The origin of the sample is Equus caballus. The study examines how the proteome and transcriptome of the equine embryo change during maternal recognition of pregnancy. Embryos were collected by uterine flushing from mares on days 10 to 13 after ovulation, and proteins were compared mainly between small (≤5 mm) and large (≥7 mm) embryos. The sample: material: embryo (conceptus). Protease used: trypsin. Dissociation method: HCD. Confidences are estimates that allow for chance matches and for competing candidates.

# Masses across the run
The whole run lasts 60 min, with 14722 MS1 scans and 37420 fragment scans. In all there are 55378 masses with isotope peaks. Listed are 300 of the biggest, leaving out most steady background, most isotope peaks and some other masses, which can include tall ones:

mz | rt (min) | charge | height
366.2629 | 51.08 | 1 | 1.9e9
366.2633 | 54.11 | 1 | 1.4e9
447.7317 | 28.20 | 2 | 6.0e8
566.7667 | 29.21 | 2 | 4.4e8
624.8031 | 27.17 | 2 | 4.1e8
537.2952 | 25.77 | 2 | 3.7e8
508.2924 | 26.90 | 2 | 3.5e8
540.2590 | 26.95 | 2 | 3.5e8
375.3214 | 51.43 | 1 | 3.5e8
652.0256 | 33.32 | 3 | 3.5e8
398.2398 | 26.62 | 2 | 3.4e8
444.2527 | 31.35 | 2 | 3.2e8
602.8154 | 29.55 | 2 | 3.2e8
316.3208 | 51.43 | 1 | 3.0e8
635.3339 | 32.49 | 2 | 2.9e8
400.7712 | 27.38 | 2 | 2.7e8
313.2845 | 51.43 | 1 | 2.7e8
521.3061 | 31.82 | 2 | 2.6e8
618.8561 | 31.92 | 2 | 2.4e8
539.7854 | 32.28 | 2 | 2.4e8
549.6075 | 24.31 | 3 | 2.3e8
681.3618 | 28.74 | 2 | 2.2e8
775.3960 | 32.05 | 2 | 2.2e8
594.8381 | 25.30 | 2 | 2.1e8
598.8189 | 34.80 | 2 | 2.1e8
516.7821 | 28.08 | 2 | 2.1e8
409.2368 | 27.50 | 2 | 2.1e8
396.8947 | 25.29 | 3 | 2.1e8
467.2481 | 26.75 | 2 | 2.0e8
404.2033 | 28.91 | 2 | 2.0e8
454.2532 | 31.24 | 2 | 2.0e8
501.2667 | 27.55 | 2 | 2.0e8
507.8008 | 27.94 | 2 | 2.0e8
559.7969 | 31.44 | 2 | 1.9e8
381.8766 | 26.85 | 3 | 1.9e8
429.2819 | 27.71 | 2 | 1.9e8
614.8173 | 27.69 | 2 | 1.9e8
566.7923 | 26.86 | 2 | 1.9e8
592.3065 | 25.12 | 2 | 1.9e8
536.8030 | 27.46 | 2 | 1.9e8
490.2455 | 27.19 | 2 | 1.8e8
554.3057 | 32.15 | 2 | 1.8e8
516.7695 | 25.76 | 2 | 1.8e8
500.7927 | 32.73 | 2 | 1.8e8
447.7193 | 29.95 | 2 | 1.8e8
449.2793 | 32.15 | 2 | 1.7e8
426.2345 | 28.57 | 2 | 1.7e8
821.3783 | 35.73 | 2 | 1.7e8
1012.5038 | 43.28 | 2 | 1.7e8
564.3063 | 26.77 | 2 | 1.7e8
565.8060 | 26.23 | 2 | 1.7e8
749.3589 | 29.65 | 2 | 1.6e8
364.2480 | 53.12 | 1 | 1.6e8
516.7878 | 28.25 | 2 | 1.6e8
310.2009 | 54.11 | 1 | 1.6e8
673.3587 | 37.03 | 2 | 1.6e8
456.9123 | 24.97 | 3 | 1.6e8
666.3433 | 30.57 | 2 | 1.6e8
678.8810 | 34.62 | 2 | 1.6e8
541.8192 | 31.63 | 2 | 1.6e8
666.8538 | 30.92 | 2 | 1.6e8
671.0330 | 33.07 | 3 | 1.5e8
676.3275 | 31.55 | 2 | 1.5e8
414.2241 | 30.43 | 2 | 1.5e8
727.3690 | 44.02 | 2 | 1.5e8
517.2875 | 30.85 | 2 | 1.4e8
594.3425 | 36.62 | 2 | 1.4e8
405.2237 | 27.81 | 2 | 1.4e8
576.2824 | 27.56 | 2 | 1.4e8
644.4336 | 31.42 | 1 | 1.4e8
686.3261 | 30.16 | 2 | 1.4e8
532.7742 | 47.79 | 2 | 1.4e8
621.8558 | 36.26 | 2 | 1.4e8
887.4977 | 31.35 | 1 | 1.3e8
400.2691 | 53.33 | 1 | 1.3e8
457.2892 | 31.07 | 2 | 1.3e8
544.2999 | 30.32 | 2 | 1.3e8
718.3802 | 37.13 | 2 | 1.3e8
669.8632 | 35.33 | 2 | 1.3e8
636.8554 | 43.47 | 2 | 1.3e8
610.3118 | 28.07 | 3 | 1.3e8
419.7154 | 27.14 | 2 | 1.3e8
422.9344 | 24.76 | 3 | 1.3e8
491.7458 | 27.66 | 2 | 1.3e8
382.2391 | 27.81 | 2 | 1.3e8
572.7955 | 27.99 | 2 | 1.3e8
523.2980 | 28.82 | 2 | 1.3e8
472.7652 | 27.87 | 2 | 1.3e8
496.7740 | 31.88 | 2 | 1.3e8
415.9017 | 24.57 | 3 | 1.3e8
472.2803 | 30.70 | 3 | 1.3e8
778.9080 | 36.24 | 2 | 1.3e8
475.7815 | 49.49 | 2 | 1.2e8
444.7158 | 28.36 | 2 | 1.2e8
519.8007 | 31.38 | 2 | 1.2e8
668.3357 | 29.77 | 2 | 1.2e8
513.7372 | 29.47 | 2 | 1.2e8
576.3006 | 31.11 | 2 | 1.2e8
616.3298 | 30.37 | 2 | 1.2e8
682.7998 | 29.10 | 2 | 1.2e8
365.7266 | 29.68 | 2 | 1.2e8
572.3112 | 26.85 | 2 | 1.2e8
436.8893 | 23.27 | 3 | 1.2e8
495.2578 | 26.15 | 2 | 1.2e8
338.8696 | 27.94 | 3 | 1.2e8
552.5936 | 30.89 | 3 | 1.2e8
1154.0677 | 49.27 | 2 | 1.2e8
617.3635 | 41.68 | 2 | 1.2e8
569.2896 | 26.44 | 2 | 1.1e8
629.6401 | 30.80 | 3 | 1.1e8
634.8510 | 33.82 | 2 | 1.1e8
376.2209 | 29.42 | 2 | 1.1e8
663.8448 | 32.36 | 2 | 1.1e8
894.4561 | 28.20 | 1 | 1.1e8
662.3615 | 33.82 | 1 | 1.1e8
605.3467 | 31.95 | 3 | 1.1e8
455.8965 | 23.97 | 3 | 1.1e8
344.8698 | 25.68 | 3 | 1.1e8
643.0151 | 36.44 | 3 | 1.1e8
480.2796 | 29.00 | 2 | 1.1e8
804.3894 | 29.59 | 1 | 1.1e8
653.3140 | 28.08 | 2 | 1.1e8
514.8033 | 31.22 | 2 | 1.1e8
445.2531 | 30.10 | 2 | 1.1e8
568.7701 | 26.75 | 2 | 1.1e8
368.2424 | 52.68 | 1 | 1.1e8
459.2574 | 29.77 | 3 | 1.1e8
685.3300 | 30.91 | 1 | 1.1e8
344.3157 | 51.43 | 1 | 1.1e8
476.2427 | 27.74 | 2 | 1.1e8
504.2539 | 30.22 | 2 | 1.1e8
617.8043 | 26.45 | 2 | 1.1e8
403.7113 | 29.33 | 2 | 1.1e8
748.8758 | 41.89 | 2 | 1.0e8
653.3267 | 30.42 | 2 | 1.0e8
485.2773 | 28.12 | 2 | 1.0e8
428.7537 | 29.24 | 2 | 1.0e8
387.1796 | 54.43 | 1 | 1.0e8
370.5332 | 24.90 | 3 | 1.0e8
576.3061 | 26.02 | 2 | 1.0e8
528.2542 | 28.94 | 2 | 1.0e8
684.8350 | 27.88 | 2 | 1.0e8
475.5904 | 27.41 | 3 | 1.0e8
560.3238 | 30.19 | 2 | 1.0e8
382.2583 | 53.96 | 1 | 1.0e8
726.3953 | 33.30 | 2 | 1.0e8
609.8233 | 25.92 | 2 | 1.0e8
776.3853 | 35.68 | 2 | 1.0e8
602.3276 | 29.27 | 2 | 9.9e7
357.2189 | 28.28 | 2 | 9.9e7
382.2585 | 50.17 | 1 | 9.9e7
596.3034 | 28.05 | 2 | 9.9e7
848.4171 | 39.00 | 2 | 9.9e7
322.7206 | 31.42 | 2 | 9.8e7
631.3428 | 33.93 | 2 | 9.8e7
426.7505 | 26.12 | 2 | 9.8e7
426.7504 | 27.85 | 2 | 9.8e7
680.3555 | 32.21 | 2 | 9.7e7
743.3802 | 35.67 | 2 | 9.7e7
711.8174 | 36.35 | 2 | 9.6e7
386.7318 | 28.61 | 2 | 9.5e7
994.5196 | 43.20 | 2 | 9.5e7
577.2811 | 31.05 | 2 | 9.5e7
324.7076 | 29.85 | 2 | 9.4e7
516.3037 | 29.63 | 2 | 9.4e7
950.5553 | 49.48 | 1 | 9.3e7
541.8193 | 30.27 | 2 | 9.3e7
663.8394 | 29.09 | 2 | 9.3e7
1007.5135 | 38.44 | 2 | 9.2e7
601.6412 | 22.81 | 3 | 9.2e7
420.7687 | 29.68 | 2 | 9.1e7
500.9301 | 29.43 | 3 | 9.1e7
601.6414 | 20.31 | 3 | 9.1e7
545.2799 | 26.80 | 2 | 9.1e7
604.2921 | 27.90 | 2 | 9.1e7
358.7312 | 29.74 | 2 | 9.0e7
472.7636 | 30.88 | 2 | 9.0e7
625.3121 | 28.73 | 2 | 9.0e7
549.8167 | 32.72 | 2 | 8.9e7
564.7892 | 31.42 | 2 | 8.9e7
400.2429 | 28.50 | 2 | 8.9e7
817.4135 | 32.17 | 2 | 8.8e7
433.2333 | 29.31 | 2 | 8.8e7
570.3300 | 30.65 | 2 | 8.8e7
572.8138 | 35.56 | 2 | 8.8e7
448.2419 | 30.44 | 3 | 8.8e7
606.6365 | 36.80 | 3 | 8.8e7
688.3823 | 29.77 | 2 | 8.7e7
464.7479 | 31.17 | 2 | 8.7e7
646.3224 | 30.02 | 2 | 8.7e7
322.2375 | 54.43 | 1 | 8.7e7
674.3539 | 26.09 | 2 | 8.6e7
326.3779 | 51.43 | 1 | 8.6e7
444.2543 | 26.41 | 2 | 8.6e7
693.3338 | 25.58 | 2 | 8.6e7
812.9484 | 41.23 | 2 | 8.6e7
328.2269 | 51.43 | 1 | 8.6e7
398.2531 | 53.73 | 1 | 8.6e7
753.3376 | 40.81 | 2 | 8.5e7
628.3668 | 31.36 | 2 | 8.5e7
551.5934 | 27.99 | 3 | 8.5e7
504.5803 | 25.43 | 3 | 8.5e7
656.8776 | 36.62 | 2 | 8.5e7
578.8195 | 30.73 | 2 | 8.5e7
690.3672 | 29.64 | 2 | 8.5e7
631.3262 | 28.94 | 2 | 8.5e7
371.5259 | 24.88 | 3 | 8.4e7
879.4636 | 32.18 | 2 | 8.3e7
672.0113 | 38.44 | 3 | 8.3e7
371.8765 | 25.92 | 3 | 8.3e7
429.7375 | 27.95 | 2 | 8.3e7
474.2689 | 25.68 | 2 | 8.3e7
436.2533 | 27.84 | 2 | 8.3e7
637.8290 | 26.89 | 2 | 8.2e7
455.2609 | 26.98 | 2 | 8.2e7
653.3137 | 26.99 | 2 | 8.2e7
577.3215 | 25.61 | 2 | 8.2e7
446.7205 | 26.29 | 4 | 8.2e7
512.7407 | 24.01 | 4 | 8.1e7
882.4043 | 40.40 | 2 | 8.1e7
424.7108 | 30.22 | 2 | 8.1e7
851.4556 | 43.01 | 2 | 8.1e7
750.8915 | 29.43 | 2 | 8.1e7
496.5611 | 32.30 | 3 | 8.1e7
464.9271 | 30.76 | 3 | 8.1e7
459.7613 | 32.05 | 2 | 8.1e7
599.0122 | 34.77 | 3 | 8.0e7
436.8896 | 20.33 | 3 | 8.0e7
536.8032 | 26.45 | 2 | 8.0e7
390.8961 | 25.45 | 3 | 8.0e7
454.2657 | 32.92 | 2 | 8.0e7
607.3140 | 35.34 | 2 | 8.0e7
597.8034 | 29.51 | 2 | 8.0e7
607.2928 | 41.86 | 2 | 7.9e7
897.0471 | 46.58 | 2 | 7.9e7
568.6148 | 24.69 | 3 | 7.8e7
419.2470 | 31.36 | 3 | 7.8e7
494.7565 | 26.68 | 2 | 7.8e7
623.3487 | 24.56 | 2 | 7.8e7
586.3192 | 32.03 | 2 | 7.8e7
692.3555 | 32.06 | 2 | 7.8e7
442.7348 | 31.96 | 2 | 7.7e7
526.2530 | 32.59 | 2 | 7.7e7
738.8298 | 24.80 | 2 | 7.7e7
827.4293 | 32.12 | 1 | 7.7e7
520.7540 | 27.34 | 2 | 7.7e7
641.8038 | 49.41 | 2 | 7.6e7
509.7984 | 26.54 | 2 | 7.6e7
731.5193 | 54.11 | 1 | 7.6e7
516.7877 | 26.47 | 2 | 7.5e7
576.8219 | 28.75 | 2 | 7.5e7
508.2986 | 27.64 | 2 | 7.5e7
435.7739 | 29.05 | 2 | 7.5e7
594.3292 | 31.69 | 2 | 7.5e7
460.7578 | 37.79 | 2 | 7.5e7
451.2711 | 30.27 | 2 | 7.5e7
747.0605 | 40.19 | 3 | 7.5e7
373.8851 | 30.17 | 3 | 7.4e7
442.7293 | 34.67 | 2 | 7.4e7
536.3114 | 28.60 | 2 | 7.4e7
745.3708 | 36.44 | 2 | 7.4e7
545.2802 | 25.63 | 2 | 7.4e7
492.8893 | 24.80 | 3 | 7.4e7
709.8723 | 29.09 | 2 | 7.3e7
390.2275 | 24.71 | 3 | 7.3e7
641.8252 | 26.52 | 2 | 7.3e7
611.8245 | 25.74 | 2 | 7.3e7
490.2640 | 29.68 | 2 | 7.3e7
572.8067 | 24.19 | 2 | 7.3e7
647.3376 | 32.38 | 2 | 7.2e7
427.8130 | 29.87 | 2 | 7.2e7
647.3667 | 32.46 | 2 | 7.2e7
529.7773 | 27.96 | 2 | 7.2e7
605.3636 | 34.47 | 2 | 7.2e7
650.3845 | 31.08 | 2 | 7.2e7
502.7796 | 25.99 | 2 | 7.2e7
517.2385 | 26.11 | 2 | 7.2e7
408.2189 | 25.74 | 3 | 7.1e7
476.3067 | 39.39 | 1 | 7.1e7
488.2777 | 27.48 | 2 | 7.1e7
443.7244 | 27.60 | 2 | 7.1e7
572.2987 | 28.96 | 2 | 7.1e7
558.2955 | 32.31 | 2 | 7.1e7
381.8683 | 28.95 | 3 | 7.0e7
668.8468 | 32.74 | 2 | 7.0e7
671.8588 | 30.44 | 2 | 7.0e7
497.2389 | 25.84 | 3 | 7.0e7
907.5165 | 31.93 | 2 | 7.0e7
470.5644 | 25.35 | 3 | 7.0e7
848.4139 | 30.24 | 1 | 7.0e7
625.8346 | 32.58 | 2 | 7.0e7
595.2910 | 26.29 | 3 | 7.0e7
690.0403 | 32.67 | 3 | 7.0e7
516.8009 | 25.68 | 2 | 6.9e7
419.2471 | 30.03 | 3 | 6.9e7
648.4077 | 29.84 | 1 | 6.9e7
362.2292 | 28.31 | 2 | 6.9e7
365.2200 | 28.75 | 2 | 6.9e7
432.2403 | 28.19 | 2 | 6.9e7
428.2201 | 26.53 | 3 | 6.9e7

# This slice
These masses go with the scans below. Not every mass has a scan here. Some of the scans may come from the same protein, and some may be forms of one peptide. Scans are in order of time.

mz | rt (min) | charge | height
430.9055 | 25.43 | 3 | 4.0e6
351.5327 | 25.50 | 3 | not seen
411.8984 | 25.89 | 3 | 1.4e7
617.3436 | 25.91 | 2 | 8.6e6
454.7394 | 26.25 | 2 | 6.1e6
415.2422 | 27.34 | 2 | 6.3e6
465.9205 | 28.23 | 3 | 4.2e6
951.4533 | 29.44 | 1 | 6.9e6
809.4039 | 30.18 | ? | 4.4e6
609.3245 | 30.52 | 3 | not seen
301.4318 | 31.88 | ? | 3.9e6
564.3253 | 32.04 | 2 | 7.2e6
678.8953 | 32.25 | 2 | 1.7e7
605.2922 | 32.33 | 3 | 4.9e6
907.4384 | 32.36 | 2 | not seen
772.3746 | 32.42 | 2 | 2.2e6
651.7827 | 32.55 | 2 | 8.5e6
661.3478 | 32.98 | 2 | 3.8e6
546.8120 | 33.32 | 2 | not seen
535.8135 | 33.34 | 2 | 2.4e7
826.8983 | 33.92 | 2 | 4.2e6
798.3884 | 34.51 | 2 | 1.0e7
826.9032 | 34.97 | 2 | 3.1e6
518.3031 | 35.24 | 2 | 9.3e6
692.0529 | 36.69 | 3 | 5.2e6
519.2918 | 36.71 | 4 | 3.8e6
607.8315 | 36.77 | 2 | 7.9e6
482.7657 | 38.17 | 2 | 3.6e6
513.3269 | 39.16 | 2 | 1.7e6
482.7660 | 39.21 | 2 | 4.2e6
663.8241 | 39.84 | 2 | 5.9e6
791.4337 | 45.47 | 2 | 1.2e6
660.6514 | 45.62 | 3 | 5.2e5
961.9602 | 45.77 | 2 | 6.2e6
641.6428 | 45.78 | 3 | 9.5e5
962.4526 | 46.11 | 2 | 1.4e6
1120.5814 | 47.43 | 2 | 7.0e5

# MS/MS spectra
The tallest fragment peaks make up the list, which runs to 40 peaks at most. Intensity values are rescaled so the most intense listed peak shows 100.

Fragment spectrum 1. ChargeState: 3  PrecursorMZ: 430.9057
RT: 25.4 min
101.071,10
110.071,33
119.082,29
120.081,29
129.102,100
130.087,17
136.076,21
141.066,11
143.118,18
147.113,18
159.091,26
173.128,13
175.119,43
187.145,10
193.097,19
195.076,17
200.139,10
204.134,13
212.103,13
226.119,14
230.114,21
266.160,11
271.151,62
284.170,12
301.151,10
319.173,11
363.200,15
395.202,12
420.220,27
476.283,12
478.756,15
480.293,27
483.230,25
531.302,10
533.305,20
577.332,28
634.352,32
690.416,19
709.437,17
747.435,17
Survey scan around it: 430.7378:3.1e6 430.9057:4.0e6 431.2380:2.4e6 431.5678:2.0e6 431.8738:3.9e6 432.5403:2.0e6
ID: TQAD(+57.02)KLTLTSR - 0.45; else TQADK(+57.02)LTLTSR - 0.15
From: Ornithine aminotransferase (OAT, A0A3Q2LQ87), if the peptide is right
Interpreted peaks, taking the likeliest candidate:
101.071 immonium Q
175.119 y1
212.103 b2-18
230.114 b2
301.151 b3
363.200 y3
476.283 y4
531.302 y9(2+)
577.332 y5
690.416 y6

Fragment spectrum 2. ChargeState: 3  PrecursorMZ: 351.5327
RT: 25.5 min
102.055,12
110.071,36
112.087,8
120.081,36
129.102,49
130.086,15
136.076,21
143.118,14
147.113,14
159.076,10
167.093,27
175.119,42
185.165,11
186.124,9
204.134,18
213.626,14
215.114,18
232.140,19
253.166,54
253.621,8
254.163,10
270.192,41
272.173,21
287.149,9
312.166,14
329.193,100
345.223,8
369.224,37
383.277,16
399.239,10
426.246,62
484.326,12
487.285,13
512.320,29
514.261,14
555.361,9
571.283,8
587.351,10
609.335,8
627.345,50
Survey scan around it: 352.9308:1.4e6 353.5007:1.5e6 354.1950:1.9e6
ID: not identified

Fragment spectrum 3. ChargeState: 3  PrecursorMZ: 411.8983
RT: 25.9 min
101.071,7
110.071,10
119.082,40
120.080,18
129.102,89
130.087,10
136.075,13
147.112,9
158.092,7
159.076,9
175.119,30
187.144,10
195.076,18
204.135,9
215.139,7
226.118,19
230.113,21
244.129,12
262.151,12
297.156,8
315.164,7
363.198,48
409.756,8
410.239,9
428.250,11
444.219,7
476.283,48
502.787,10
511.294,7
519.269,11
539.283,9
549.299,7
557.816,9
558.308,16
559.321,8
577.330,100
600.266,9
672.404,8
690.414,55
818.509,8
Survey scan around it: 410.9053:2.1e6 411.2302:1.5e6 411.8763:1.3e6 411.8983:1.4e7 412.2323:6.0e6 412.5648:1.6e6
ID: TQADKLTLTSR - 0.99
From: Ornithine aminotransferase (OAT, A0A3Q2LQ87)
Interpreted peaks:
101.071 immonium Q
158.092 y1-17
175.119 y1
187.144 int. LT-28
215.139 int. LT
230.113 b2
244.129 int. DK
262.151 y2
315.164 int. ADK
363.198 y3
409.756 y7(2+)
428.250 int. ADKL
476.283 y4
502.787 y9(2+)
557.816 y10-18(2+)
558.308 y10-17(2+)
559.321 y5-18
577.330 y5
672.404 y6-18
690.414 y6
818.509 y7

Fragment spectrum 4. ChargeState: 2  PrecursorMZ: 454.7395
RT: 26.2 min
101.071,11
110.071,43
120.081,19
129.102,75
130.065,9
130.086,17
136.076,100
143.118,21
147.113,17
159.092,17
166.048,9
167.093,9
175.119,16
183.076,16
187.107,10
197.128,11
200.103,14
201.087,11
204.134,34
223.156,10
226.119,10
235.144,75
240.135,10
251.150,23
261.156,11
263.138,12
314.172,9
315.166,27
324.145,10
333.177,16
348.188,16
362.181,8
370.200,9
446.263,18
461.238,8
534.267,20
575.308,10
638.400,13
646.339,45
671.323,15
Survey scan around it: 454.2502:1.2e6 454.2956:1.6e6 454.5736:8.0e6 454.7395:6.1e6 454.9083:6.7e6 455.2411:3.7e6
ID: YVAEIE(+57.02)K - 0.75
From: Proteasome subunit alpha type (PSMA7, A0A3Q2L7X0), if the peptide is right
Interpreted peaks:
129.102 y1-18
130.086 y1-17
136.076 immonium Y
147.113 y1
183.076 int. AE-18
201.087 int. AE
235.144 a2
263.138 b2
314.172 int. AEI
315.166 y2-18
333.177 y2
446.263 y3
575.308 y4
646.339 y5

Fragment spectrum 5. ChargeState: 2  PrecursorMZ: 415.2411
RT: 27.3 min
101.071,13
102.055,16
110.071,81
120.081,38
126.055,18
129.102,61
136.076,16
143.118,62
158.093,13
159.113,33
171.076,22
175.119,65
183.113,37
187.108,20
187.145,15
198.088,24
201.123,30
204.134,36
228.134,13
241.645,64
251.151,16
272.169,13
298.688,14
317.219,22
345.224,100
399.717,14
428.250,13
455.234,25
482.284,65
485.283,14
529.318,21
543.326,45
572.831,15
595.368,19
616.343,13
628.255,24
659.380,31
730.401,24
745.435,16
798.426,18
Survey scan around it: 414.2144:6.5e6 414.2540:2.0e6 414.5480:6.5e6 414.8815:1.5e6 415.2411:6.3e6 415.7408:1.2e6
ID: no confident match

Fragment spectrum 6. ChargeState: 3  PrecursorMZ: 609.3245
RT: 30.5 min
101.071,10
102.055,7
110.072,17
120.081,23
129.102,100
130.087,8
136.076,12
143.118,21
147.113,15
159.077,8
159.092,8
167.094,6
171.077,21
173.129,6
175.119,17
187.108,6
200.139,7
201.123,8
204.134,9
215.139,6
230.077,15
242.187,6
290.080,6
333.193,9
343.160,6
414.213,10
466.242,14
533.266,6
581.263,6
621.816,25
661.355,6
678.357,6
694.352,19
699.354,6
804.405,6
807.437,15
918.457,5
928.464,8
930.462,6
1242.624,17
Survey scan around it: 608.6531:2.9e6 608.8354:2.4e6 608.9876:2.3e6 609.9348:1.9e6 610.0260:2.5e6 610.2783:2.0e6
ID: LKNDIPNSHILDQYR - 0.99
From: Cystathionine beta-synthase (LOC100146156, A0A9R8NCK6)
Interpreted peaks:
101.071 immonium Q
110.072 immonium H
136.076 immonium Y
175.119 y1
242.187 b2
343.160 int. NDI
466.242 y3
581.263 y4
621.816 y10(2+)
678.357 y11(2+)
694.352 y5
807.437 y6
1242.624 y10

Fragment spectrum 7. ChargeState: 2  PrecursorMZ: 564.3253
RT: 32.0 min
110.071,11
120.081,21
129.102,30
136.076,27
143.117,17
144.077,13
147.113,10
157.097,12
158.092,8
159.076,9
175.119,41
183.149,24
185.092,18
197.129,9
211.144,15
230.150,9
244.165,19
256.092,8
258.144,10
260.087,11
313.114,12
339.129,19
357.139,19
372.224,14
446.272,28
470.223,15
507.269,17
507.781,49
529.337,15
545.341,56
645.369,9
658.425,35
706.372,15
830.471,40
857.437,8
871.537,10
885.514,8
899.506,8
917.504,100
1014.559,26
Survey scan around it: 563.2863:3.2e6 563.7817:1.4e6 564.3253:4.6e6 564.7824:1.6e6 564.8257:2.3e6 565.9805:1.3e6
ID: LPSD(+57.02)IVTAVR - 0.90
From: Ornithine aminotransferase (OAT, A0A3Q2LQ87)
Interpreted peaks:
157.097 int. PS-28
158.092 y1-17
175.119 y1
183.149 a2
185.092 int. PS
211.144 b2
260.087 int. SD(+57.02)
339.129 int. PSD(+57.02)-18
357.139 int. PSD(+57.02)
446.272 y4
470.223 b4
507.781 y9(2+)
545.341 y5
658.425 y6
830.471 y7
917.504 y8
1014.559 y9

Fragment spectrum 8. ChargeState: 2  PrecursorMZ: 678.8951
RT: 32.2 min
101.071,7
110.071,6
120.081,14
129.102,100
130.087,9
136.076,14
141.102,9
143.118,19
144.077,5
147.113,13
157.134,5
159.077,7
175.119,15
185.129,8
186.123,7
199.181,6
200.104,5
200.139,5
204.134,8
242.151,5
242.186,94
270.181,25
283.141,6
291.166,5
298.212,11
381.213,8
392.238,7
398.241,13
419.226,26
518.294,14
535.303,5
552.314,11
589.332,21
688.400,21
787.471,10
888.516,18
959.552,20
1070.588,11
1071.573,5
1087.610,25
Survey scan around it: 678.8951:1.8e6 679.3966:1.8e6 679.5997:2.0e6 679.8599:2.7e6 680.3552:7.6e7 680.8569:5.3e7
ID: (+57.02)-VLQATVVAVGAGSK - 0.55
From: 10 kDa heat shock protein, mitochondrial (HSPE1, A0A9L0SWR6), if the peptide is right
Interpreted peaks:
101.071 immonium Q
129.102 a1
130.087 y1-17
147.113 y1
200.104 int. QA
242.151 int. LQ
242.186 a2
270.181 b2
291.166 y3
381.213 b3-17
398.241 b3
419.226 y5
518.294 y6
535.303 y12-18(2+)
552.314 b5-18
589.332 y7
688.400 y8
787.471 y9
888.516 y10
959.552 y11
1070.588 y12-17
1087.610 y12

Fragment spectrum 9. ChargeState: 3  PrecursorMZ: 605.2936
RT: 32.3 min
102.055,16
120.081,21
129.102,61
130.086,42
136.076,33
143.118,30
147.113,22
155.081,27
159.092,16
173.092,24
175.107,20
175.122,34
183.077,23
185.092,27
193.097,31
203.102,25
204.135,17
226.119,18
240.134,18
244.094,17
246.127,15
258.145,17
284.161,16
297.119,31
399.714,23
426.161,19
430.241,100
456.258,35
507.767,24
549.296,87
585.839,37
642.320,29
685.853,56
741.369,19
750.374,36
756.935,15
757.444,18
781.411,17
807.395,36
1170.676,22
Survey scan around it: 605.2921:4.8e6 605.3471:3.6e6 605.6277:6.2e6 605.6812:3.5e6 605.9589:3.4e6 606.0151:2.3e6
ID: EANEC(+57.02)LWIRPDAPSR - 0.99
From: Cystathionine beta-synthase (LOC100146156, A0A9R8NCK6)
Interpreted peaks:
102.055 a1
159.092 immonium W
173.092 a2
183.077 b2-18
185.092 int. PS
244.094 int. NE
297.119 b3-18
399.714 y7(2+)
426.161 b4-18
430.241 y4
456.258 y8(2+)
549.296 y9(2+)
642.320 y6
685.853 y11(2+)
741.369 y12-18(2+)
750.374 y12(2+)
807.395 y13(2+)

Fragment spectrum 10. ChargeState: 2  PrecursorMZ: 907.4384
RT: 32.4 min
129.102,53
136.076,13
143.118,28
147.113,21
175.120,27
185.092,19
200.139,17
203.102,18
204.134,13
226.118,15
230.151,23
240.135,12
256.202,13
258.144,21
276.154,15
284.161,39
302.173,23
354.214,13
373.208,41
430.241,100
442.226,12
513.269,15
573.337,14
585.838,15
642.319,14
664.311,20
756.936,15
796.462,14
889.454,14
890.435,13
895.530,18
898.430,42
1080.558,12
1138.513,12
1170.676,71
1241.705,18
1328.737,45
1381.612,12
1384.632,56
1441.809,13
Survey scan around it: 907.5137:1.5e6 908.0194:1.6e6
ID: EANEC(+57.02)LWIRPDAPSR - 0.60
From: Cystathionine beta-synthase (LOC100146156, A0A9R8NCK6), if the peptide is right
Interpreted peaks:
175.120 y1
430.241 y4
642.319 y6
898.430 parent-18(2+)
1080.558 y9-17
1384.632 b11
Likely co-fragmented peptide: TTVALSAPQKVELTVEK/2 at m/z 907.52, with y1 147.113, b2 203.102, y2 276.154, b3 302.173, b4 373.208, y10 1170.676, y11 1241.705, y12 1328.737

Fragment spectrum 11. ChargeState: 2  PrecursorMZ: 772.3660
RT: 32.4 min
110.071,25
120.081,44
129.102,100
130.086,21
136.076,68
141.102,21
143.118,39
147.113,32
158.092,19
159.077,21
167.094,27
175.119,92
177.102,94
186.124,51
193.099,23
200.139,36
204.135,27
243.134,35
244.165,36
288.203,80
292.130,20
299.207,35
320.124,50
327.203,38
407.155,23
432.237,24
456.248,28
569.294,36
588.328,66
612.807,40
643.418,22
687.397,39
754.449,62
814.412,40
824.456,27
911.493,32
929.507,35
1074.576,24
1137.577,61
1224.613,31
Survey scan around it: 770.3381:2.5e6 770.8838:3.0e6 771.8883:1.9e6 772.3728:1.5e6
ID: (+57.02)-FDSPESHVGVAWR - 0.55; else FD(+57.02)SPESHVGVAWR - 0.15
From: Cystathionine beta-synthase (LOC100146156, A0A9R8NCK6), if the peptide is right
Interpreted peaks, taking the likeliest candidate:
110.071 immonium H
120.081 immonium F
158.092 y1-17
175.119 y1
177.102 a1
292.130 a2
320.124 b2
327.203 int. VGVA
407.155 b3
432.237 y3
456.248 y8(2+)
569.294 y10(2+)
588.328 y5
612.807 y11(2+)
687.397 y6
824.456 y7
911.493 y8
1137.577 y10
1224.613 y11

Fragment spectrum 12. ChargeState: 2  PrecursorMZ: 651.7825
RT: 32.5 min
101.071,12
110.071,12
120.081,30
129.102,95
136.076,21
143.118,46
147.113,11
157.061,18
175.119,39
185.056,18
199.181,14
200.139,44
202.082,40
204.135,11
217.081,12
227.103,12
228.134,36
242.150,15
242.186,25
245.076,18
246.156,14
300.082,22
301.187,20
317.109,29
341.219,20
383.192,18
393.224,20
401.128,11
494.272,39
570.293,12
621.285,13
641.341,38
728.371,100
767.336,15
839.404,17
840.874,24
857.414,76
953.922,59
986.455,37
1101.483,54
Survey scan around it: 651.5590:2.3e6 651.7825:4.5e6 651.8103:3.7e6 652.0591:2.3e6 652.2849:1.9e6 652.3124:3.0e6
ID: SNDEESFTFAR - 0.99
From: Cystathionine beta-synthase (LOC100146156, A0A9R8NCK6)
Interpreted peaks:
120.081 immonium F
175.119 y1
185.056 b2-17
202.082 b2
217.081 int. ES
245.076 int. DE
246.156 y2
300.082 b3-17
317.109 b3
393.224 y3
494.272 y4
641.341 y5
728.371 y6
839.404 y7-18
857.414 y7
986.455 y8
1101.483 y9

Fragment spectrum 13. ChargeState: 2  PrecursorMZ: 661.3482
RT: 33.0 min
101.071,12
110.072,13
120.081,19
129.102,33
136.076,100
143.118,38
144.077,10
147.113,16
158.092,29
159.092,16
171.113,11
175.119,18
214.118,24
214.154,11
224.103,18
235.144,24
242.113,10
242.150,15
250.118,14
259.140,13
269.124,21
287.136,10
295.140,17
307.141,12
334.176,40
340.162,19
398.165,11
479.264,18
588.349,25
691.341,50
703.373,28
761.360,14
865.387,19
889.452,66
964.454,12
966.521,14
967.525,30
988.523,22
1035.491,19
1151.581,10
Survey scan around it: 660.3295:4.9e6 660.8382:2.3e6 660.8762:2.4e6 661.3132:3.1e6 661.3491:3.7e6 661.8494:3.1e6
ID: GIYVWDVEGRK - 0.99
From: Ornithine aminotransferase (OAT, A0A3Q2LQ87)
Interpreted peaks:
129.102 y1-18
136.076 immonium Y
143.118 a2
147.113 y1
159.092 immonium W
171.113 b2
334.176 b3
588.349 y5
703.373 y6
889.452 y7
988.523 y8
1151.581 y9

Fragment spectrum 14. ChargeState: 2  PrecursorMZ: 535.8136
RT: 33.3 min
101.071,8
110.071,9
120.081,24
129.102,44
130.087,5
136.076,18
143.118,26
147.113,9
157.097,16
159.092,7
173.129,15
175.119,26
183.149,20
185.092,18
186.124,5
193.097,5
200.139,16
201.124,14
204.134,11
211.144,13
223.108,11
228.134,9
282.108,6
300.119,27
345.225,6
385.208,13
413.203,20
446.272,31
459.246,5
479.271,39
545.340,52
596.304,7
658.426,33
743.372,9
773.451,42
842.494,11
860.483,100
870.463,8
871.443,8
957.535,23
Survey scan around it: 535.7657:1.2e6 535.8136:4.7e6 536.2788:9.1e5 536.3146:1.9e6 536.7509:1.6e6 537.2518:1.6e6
Compared with scan 7, this peptide measures about 57.02 Da lighter. The peaks in common include scan 7's b2, y1, y4, y5 and y6. Moved by the same mass, divided by the ion's charge: that scan's b4 to 413.203, y7 to 773.451, y8 to 860.483, y9 to 957.535, y9(2+) to 479.271.
ID: LPSDIVTAVR - 0.99
From: Ornithine aminotransferase (OAT, A0A3Q2LQ87)
Interpreted peaks:
157.097 int. PS-28
173.129 int. VT-28
175.119 y1
183.149 a2
185.092 int. PS
201.124 int. VT
211.144 b2
282.108 int. PSD-18
300.119 int. PSD
345.225 y3
385.208 a4
413.203 b4
446.272 y4
479.271 y9(2+)
545.340 y5
658.426 y6
773.451 y7
860.483 y8
957.535 y9

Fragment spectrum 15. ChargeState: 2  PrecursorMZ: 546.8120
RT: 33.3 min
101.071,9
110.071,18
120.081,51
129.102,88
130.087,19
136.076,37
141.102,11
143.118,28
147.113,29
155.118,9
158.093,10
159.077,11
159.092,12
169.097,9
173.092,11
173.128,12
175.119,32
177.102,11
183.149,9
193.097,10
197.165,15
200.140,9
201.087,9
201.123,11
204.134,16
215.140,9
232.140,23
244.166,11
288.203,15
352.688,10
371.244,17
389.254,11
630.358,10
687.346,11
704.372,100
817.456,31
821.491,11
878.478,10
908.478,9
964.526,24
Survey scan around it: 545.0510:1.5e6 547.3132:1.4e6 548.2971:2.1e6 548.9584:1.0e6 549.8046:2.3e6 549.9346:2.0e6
ID: KFLPLFD(+57.02)R - 0.70
From: 10 kDa heat shock protein, mitochondrial (HSPE1, A0A9L0SWR6), if the peptide is right
Interpreted peaks:
120.081 immonium F
158.093 y1-17
175.119 y1
352.688 y5(2+)
371.244 b3-18
389.254 b3
687.346 y5-17
704.372 y5
817.456 y6
964.526 y7

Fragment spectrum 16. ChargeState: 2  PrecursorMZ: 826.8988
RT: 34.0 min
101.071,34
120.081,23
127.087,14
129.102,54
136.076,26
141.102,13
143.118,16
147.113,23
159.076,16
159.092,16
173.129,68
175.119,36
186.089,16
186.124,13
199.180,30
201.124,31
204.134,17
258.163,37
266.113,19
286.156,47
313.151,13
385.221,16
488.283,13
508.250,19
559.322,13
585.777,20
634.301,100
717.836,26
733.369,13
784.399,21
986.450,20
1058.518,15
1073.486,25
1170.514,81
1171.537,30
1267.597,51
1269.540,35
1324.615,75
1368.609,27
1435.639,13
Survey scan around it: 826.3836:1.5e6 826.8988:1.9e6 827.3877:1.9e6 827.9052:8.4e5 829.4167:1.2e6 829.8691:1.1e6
ID: not identified

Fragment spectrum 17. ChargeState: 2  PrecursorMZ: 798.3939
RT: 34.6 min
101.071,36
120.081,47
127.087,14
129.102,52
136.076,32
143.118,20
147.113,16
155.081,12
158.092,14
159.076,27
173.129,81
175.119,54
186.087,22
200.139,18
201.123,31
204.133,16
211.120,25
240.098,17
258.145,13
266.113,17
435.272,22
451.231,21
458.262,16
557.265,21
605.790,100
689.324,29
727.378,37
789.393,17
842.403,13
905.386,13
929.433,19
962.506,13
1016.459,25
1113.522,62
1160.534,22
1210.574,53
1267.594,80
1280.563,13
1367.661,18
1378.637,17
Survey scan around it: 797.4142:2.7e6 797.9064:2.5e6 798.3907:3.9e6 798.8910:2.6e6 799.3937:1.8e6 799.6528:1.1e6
ID: TVQGPPSSDYIFER - 0.90
From: Ornithine aminotransferase (OAT, A0A3Q2LQ87)
Interpreted peaks:
101.071 immonium Q
120.081 immonium F
127.087 int. GP-28
136.076 immonium Y
155.081 int. GP
158.092 y1-17
173.129 a2
175.119 y1
186.087 int. QG
201.123 b2
451.231 y3
557.265 y9(2+)
605.790 y10(2+)
689.324 y12-18(2+)
727.378 y5
842.403 y6
929.433 y7
1016.459 y8
1113.522 y9
1210.574 y10
1267.594 y11
1378.637 y12-17

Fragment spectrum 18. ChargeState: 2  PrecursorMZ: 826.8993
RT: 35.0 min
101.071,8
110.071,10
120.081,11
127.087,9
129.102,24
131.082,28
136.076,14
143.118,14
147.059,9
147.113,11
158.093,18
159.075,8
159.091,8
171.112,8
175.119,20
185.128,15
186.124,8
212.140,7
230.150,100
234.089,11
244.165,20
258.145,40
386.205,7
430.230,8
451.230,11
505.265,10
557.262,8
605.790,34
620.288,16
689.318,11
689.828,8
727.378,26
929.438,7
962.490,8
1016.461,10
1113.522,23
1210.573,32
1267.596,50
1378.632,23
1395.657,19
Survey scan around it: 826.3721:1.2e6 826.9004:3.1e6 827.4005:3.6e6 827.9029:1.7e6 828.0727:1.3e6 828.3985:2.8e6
Compared with scan 17, the neutral mass is about 57.01 Da heavier. Recurring here: scan 17's y5, y7, y8, y9, y9(2+), y10, y10(2+) and y11.
ID: (+57.02)-TVQGPPSSDYIFER - 0.75
From: Ornithine aminotransferase (OAT, A0A3Q2LQ87), if the peptide is right
Interpreted peaks:
101.071 immonium Q
120.081 immonium F
131.082 a1
136.076 immonium Y
158.093 y1-17
159.075 b1
175.119 y1
230.150 a2
258.145 b2
386.205 b3
451.230 y3
557.262 y9(2+)
605.790 y10(2+)
727.378 y5
929.438 y7
1016.461 y8
1113.522 y9
1210.573 y10
1267.596 y11
1378.632 y12-17
1395.657 y12

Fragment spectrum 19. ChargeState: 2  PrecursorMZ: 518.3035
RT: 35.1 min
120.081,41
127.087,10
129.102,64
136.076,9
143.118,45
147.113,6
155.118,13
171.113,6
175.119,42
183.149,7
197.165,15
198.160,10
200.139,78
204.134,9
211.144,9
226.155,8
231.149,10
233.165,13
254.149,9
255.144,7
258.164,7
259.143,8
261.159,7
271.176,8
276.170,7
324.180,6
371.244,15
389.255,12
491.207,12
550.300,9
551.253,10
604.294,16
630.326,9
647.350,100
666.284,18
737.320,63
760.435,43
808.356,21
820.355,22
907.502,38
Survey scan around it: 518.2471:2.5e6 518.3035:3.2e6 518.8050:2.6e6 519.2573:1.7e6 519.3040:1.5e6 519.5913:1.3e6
ID: KFLPLFDR - 0.99
From: 10 kDa heat shock protein, mitochondrial (HSPE1, A0A9L0SWR6)
Interpreted peaks:
120.081 immonium F
175.119 y1
183.149 int. LP-28
211.144 int. LP
233.165 int. FL-28
258.164 b2-18
259.143 b2-17
261.159 int. FL
276.170 b2
324.180 y5(2+)
371.244 b3-18
389.255 b3
550.300 y4
630.326 y5-17
647.350 y5
760.435 y6
907.502 y7

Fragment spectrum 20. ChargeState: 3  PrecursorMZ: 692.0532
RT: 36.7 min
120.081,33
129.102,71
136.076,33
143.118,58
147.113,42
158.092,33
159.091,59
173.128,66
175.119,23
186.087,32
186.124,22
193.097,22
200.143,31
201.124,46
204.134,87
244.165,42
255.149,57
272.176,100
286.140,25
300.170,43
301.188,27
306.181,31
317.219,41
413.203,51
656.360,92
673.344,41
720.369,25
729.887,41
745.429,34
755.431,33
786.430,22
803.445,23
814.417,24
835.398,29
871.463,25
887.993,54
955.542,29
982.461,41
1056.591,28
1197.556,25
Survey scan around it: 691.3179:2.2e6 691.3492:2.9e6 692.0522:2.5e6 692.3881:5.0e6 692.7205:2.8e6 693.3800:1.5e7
ID: WLAVDHENVRPDIVLLGK - 0.90
From: Ornithine aminotransferase (OAT, A0A3Q2LQ87)
Interpreted peaks:
129.102 y1-18
147.113 y1
159.091 immonium W
186.124 y2-18
204.134 y2
272.176 a2
286.140 int. AVD
300.170 b2
317.219 y3
745.429 y13(2+)
814.417 b14-17(2+)
887.993 y16(2+)

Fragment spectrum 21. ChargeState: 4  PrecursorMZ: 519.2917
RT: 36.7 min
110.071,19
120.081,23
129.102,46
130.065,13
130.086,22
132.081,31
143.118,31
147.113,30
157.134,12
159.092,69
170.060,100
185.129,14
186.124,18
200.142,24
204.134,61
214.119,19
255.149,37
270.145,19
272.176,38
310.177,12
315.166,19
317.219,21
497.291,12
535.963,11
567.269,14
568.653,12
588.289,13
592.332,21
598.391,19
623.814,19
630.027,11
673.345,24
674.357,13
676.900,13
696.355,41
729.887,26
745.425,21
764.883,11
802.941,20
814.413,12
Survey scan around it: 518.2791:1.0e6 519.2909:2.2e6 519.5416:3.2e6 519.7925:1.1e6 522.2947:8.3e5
Same neutral mass as scan 20, in a different charge state and at about the same time. Recurring here: scan 20's y1, y2, y3 and y13(2+).
ID: WLAVDHENVRPDIVLLGK - 0.99
From: Ornithine aminotransferase (OAT, A0A3Q2LQ87)
Interpreted peaks:
110.071 immonium H
129.102 y1-18
130.086 y1-17
147.113 y1
159.092 immonium W
186.124 y2-18
204.134 y2
272.176 a2
317.219 y3
497.291 y13(3+)
568.653 y15(3+)
592.332 y16(3+)
630.027 y17(3+)
676.900 y12(2+)
745.425 y13(2+)
764.883 b13-17(2+)
802.941 y14(2+)
814.413 b14-17(2+)

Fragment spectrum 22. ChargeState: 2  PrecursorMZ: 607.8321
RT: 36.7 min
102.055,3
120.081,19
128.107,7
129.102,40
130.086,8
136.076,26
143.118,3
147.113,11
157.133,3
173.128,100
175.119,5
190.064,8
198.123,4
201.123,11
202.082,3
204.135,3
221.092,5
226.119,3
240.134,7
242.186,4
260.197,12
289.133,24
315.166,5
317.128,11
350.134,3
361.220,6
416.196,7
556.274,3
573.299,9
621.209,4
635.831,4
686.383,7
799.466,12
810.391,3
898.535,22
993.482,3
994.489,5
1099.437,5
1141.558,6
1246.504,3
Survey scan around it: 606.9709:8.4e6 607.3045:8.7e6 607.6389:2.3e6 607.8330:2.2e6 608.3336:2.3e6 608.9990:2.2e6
ID: (+57.02)-C(+57.02)VVILPDSVR - 0.70
From: Cystathionine beta-synthase (LOC100146156, A0A9R8NCK6), if the peptide is right
Interpreted peaks:
175.119 y1
190.064 a1
289.133 a2
317.128 b2
361.220 y3
416.196 b3
556.274 y5-17
573.299 y5
686.383 y6
799.466 y7
898.535 y8

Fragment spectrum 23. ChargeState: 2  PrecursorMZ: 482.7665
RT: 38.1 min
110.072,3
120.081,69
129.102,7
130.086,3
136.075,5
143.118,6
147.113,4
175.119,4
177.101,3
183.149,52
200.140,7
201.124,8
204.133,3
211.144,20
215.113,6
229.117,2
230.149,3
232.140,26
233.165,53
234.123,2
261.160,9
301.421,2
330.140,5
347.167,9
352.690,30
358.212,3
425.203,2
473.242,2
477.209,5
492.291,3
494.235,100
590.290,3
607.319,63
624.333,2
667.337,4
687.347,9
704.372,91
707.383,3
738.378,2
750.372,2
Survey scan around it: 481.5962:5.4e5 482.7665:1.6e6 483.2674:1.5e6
ID: FLPLFD(+57.02)R - 0.30
From: 10 kDa heat shock protein, mitochondrial (HSPE1, A0A9L0SWR6), if the peptide is right
Interpreted peaks:
120.081 immonium F
175.119 y1
183.149 int. LP-28
211.144 int. LP
233.165 a2
261.160 b2
330.140 y2-17
347.167 y2
352.690 y5(2+)
358.212 b3
477.209 y3-17
494.235 y3
590.290 y4-17
607.319 y4
687.347 y5-17
704.372 y5

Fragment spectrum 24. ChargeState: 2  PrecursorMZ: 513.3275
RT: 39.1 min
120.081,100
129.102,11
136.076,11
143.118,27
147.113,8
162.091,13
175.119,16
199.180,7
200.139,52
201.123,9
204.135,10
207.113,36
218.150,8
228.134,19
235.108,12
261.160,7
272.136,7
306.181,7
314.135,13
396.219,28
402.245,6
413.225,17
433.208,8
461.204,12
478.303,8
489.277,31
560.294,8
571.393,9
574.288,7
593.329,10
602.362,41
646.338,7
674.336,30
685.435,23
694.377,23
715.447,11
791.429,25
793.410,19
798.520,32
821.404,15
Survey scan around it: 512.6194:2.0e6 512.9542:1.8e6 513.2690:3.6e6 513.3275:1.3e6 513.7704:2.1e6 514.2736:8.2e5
ID: (+57.02)-GLLNAIVIR - 0.65
From: Ornithine aminotransferase (OAT, A0A3Q2LQ87), if the peptide is right
Interpreted peaks:
175.119 y1
200.139 a2
228.134 b2
571.393 y5
685.435 y6
798.520 y7

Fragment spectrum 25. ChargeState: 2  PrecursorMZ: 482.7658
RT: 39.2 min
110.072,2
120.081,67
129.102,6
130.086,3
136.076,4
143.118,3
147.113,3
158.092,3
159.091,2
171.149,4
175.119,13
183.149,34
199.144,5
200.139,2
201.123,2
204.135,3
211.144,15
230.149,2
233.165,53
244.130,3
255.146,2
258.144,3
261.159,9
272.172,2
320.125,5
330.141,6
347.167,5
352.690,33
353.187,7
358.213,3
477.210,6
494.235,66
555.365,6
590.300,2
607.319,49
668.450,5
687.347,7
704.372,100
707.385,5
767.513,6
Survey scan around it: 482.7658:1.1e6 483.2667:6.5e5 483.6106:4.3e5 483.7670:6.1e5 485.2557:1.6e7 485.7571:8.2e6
ID: FLPLFD(+57.02)R - 0.90
From: 10 kDa heat shock protein, mitochondrial (HSPE1, A0A9L0SWR6)
Interpreted peaks:
120.081 immonium F
158.092 y1-17
175.119 y1
183.149 int. LP-28
211.144 int. LP
233.165 a2
261.159 b2
320.125 int. FD(+57.02)
330.141 y2-17
347.167 y2
352.690 y5(2+)
358.213 b3
477.210 y3-17
494.235 y3
607.319 y4
687.347 y5-17
704.372 y5

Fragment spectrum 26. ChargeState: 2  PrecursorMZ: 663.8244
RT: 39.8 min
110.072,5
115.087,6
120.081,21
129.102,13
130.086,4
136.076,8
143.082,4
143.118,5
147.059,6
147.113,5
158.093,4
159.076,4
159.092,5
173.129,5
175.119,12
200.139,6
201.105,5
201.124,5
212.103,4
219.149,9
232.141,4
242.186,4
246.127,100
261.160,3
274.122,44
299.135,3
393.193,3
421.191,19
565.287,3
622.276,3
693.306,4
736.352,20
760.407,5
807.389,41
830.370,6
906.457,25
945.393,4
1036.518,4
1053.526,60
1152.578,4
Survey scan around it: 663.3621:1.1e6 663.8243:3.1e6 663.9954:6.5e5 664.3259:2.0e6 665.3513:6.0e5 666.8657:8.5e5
ID: (+43.01)-MVFVAGNFWGR - 0.80
From: Ornithine aminotransferase (OAT, A0A3Q2LQ87), if the peptide is right
Interpreted peaks:
120.081 immonium F
147.059 a1
158.093 y1-17
159.092 immonium W
175.119 y1
232.141 y2
246.127 a2
274.122 b2
393.193 a3
421.191 b3
565.287 y4
736.352 y6
807.389 y7
906.457 y8
1053.526 y9

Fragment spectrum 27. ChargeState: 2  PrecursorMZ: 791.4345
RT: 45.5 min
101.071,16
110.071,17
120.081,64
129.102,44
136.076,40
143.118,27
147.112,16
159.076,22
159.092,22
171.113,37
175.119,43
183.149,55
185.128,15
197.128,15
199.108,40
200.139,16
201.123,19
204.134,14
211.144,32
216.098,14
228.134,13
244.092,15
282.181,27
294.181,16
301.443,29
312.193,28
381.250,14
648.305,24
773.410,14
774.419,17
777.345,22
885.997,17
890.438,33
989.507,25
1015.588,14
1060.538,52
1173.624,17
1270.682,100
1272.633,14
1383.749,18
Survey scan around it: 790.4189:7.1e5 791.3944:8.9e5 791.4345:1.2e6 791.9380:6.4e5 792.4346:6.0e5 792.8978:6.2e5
ID: TPLPIAVLEWEGTR - 0.99
From: Gamma-glutamylaminecyclotransferase (GGACT, A0A9L0R2D2)
Interpreted peaks:
159.076 int. GT
159.092 immonium W
171.113 a2
175.119 y1
183.149 int. PL-28
185.128 int. IA
199.108 b2
211.144 int. PL
282.181 int. PIA
294.181 b3-18
312.193 b3
381.250 int. PIAV
648.305 y5
777.345 y6
890.438 y7
989.507 y8
1060.538 y9
1173.624 y10
1270.682 y11
1383.749 y12

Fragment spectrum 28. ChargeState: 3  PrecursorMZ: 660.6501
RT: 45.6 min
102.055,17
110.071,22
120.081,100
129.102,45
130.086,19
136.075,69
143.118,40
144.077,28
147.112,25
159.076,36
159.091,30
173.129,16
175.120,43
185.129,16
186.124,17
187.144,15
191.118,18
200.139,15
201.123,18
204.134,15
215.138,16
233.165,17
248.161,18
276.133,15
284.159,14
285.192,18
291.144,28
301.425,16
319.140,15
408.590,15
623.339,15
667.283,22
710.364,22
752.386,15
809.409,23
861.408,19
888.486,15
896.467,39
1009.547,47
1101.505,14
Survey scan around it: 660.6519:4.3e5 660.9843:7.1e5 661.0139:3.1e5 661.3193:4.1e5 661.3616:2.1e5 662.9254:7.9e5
ID: (+57.02)-AFYNNVLGEYEEFVTK - 0.40
From: Ornithine aminotransferase (OAT, A0A3Q2LQ87), if the peptide is right
Interpreted peaks:
102.055 immonium E
120.081 immonium F
129.102 y1-18
130.086 y1-17
136.075 immonium Y
147.112 y1
248.161 y2
276.133 b2
623.339 y5
667.283 b5
752.386 y6
1101.505 y9

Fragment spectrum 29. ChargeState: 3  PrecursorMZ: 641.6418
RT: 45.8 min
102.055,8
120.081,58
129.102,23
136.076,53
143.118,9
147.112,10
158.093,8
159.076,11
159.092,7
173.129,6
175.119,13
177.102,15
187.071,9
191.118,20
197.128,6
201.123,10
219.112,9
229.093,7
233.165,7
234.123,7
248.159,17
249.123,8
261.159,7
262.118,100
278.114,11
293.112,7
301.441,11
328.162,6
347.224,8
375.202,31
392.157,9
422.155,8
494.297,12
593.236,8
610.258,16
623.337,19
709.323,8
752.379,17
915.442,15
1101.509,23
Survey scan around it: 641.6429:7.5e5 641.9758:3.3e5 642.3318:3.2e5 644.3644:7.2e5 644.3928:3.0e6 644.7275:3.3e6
ID: AFYNNVLGEYEEFVTK - 0.99
From: Ornithine aminotransferase (OAT, A0A3Q2LQ87)
Interpreted peaks:
102.055 immonium E
120.081 immonium F
129.102 y1-18
136.076 immonium Y
147.112 y1
159.076 int. GE-28
173.129 int. VT-28
187.071 int. GE
191.118 a2
201.123 int. VT
219.112 b2
229.093 int. NN
248.159 y2
278.114 int. YN
293.112 int. EY
328.162 int. NNV
347.224 y3
392.157 int. YNN
422.155 int. EYE
494.297 y4
593.236 b5-17
610.258 b5
623.337 y5
709.323 b6
752.379 y6
915.442 y7
1101.509 y9

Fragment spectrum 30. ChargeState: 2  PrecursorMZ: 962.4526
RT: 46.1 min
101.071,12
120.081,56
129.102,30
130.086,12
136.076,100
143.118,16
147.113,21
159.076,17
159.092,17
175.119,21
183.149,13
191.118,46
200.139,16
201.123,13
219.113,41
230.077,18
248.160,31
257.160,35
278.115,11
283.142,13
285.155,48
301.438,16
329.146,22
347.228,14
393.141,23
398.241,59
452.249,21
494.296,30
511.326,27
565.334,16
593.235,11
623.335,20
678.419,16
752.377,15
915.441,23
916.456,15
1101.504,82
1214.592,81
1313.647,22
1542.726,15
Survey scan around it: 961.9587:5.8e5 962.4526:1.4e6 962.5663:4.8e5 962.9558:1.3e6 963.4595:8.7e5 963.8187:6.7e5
Relative to scan 29, this peptide measures about 0.99 Da heavier. The peaks in common include that scan's y1, y2, y3, y4, y5, y6, y7 and y9.
ID: AFYN(+0.98)NVLGEYEEFVTK - 0.60; else AFYNN(+0.98)VLGEYEEFVTK - 0.35
From: Ornithine aminotransferase (OAT, A0A3Q2LQ87)
Interpreted peaks, taking the likeliest candidate:
120.081 immonium F
129.102 y1-18
130.086 y1-17
136.076 immonium Y
147.113 y1
191.118 a2
201.123 int. VT
219.113 b2
230.077 int. N(+0.98)N
248.160 y2
329.146 int. N(+0.98)NV
347.228 y3
393.141 int. YN(+0.98)N
494.296 y4
593.235 b5-18
623.335 y5
752.377 y6
915.441 y7
1101.504 y9
1214.592 y10
1313.647 y11
1542.726 y13

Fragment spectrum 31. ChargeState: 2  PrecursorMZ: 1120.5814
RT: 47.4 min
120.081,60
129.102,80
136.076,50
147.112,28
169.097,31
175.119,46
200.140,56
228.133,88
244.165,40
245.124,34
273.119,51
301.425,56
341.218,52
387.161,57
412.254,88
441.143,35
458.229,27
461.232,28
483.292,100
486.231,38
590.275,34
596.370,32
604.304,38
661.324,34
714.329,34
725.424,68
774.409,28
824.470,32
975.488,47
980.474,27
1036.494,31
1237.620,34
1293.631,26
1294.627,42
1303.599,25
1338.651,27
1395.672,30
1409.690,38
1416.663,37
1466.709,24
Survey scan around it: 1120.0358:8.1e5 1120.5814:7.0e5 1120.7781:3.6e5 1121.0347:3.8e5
ID: (+57.02)-VAIAALEVLEEENLVENAEK - 0.75
From: Ornithine aminotransferase (OAT, A0A3Q2LQ87), if the peptide is right
Interpreted peaks:
129.102 a1
147.112 y1
200.140 a2
228.133 b2
341.218 b3
412.254 b4
461.232 y4
483.292 b5
590.275 y5
596.370 b6
725.424 b7
1303.599 y11
1416.663 y12

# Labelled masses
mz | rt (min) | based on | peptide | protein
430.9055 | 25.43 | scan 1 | TQAD(+57.02)KLTLTSR (only a guess) | OAT, if the peptide is right
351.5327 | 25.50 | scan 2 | not assigned | -
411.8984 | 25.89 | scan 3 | TQADKLTLTSR | OAT
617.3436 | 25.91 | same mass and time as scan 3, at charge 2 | TQADKLTLTSR | OAT
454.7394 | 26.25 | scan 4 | YVAEIE(+57.02)K (uncertain) | PSMA7, if the peptide is right
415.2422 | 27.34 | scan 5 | not assigned | -
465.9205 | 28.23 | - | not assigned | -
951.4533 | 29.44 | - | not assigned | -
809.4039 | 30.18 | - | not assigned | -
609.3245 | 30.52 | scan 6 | LKNDIPNSHILDQYR | Cystathionine beta-synthase (A0A9R8NCK6)
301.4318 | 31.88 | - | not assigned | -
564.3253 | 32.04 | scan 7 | LPSD(+57.02)IVTAVR | OAT
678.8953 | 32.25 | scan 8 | (+57.02)-VLQATVVAVGAGSK (uncertain) | HSPE1, if the peptide is right
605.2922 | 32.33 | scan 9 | EANEC(+57.02)LWIRPDAPSR | Cystathionine beta-synthase (A0A9R8NCK6)
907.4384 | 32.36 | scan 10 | EANEC(+57.02)LWIRPDAPSR (uncertain) | Cystathionine beta-synthase (A0A9R8NCK6), if the peptide is right
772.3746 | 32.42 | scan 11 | (+57.02)-FDSPESHVGVAWR (uncertain) | Cystathionine beta-synthase (A0A9R8NCK6), if the peptide is right
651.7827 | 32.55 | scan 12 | SNDEESFTFAR | Cystathionine beta-synthase (A0A9R8NCK6)
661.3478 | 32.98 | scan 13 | GIYVWDVEGRK | OAT
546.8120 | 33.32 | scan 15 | KFLPLFD(+57.02)R (uncertain) | HSPE1, if the peptide is right
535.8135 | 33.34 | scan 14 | LPSDIVTAVR | OAT
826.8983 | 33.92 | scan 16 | not assigned | -
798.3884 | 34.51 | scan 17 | TVQGPPSSDYIFER | OAT
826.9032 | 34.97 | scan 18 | (+57.02)-TVQGPPSSDYIFER (uncertain) | OAT, if the peptide is right
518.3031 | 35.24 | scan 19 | KFLPLFDR | HSPE1
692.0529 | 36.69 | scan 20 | WLAVDHENVRPDIVLLGK | OAT
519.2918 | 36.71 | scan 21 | WLAVDHENVRPDIVLLGK | OAT
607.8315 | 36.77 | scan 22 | (+57.02)-C(+57.02)VVILPDSVR (uncertain) | Cystathionine beta-synthase (A0A9R8NCK6), if the peptide is right
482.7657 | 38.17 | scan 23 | FLPLFD(+57.02)R (only a guess) | HSPE1, if the peptide is right
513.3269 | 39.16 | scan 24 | (+57.02)-GLLNAIVIR (uncertain) | OAT, if the peptide is right
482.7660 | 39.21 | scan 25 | FLPLFD(+57.02)R | HSPE1
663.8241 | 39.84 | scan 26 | (+43.01)-MVFVAGNFWGR (uncertain) | OAT, if the peptide is right
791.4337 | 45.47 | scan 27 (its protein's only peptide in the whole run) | TPLPIAVLEWEGTR | GGACT (rests on one peptide)
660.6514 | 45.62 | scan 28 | (+57.02)-AFYNNVLGEYEEFVTK (only a guess) | OAT, if the peptide is right
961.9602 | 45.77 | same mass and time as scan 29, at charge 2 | AFYNNVLGEYEEFVTK | OAT
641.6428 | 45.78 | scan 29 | AFYNNVLGEYEEFVTK | OAT
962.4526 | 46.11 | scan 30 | AFYN(+0.98)NVLGEYEEFVTK (site uncertain) | OAT
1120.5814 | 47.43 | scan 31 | (+57.02)-VAIAALEVLEEENLVENAEK (uncertain) | OAT, if the peptide is right

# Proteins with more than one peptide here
- Scans 3, 7, 13, 14, 17, 20, 21, 29 and 30: 6 peptides of Ornithine aminotransferase (OAT, A0A3Q2LQ87). These scans cover residues 33-46, 67-77, 103-129, 275-292 and 363-372 of its 439 residues. Scans 1, 18, 24, 26, 28 and 31 may belong here too.
- Scans 6, 9 and 12: 3 peptides of Cystathionine beta-synthase (LOC100146156, A0A9R8NCK6). These scans cover residues 37-51, 210-224 and 326-336 of its 724 residues. Scans 10, 11 and 22 may belong here too.
- Scans 19 and 25: 2 peptides of 10 kDa heat shock protein, mitochondrial (HSPE1, A0A9L0SWR6). These scans cover residues 8-15 of its 99 residues. Scans 8, 15 and 23 may belong here too.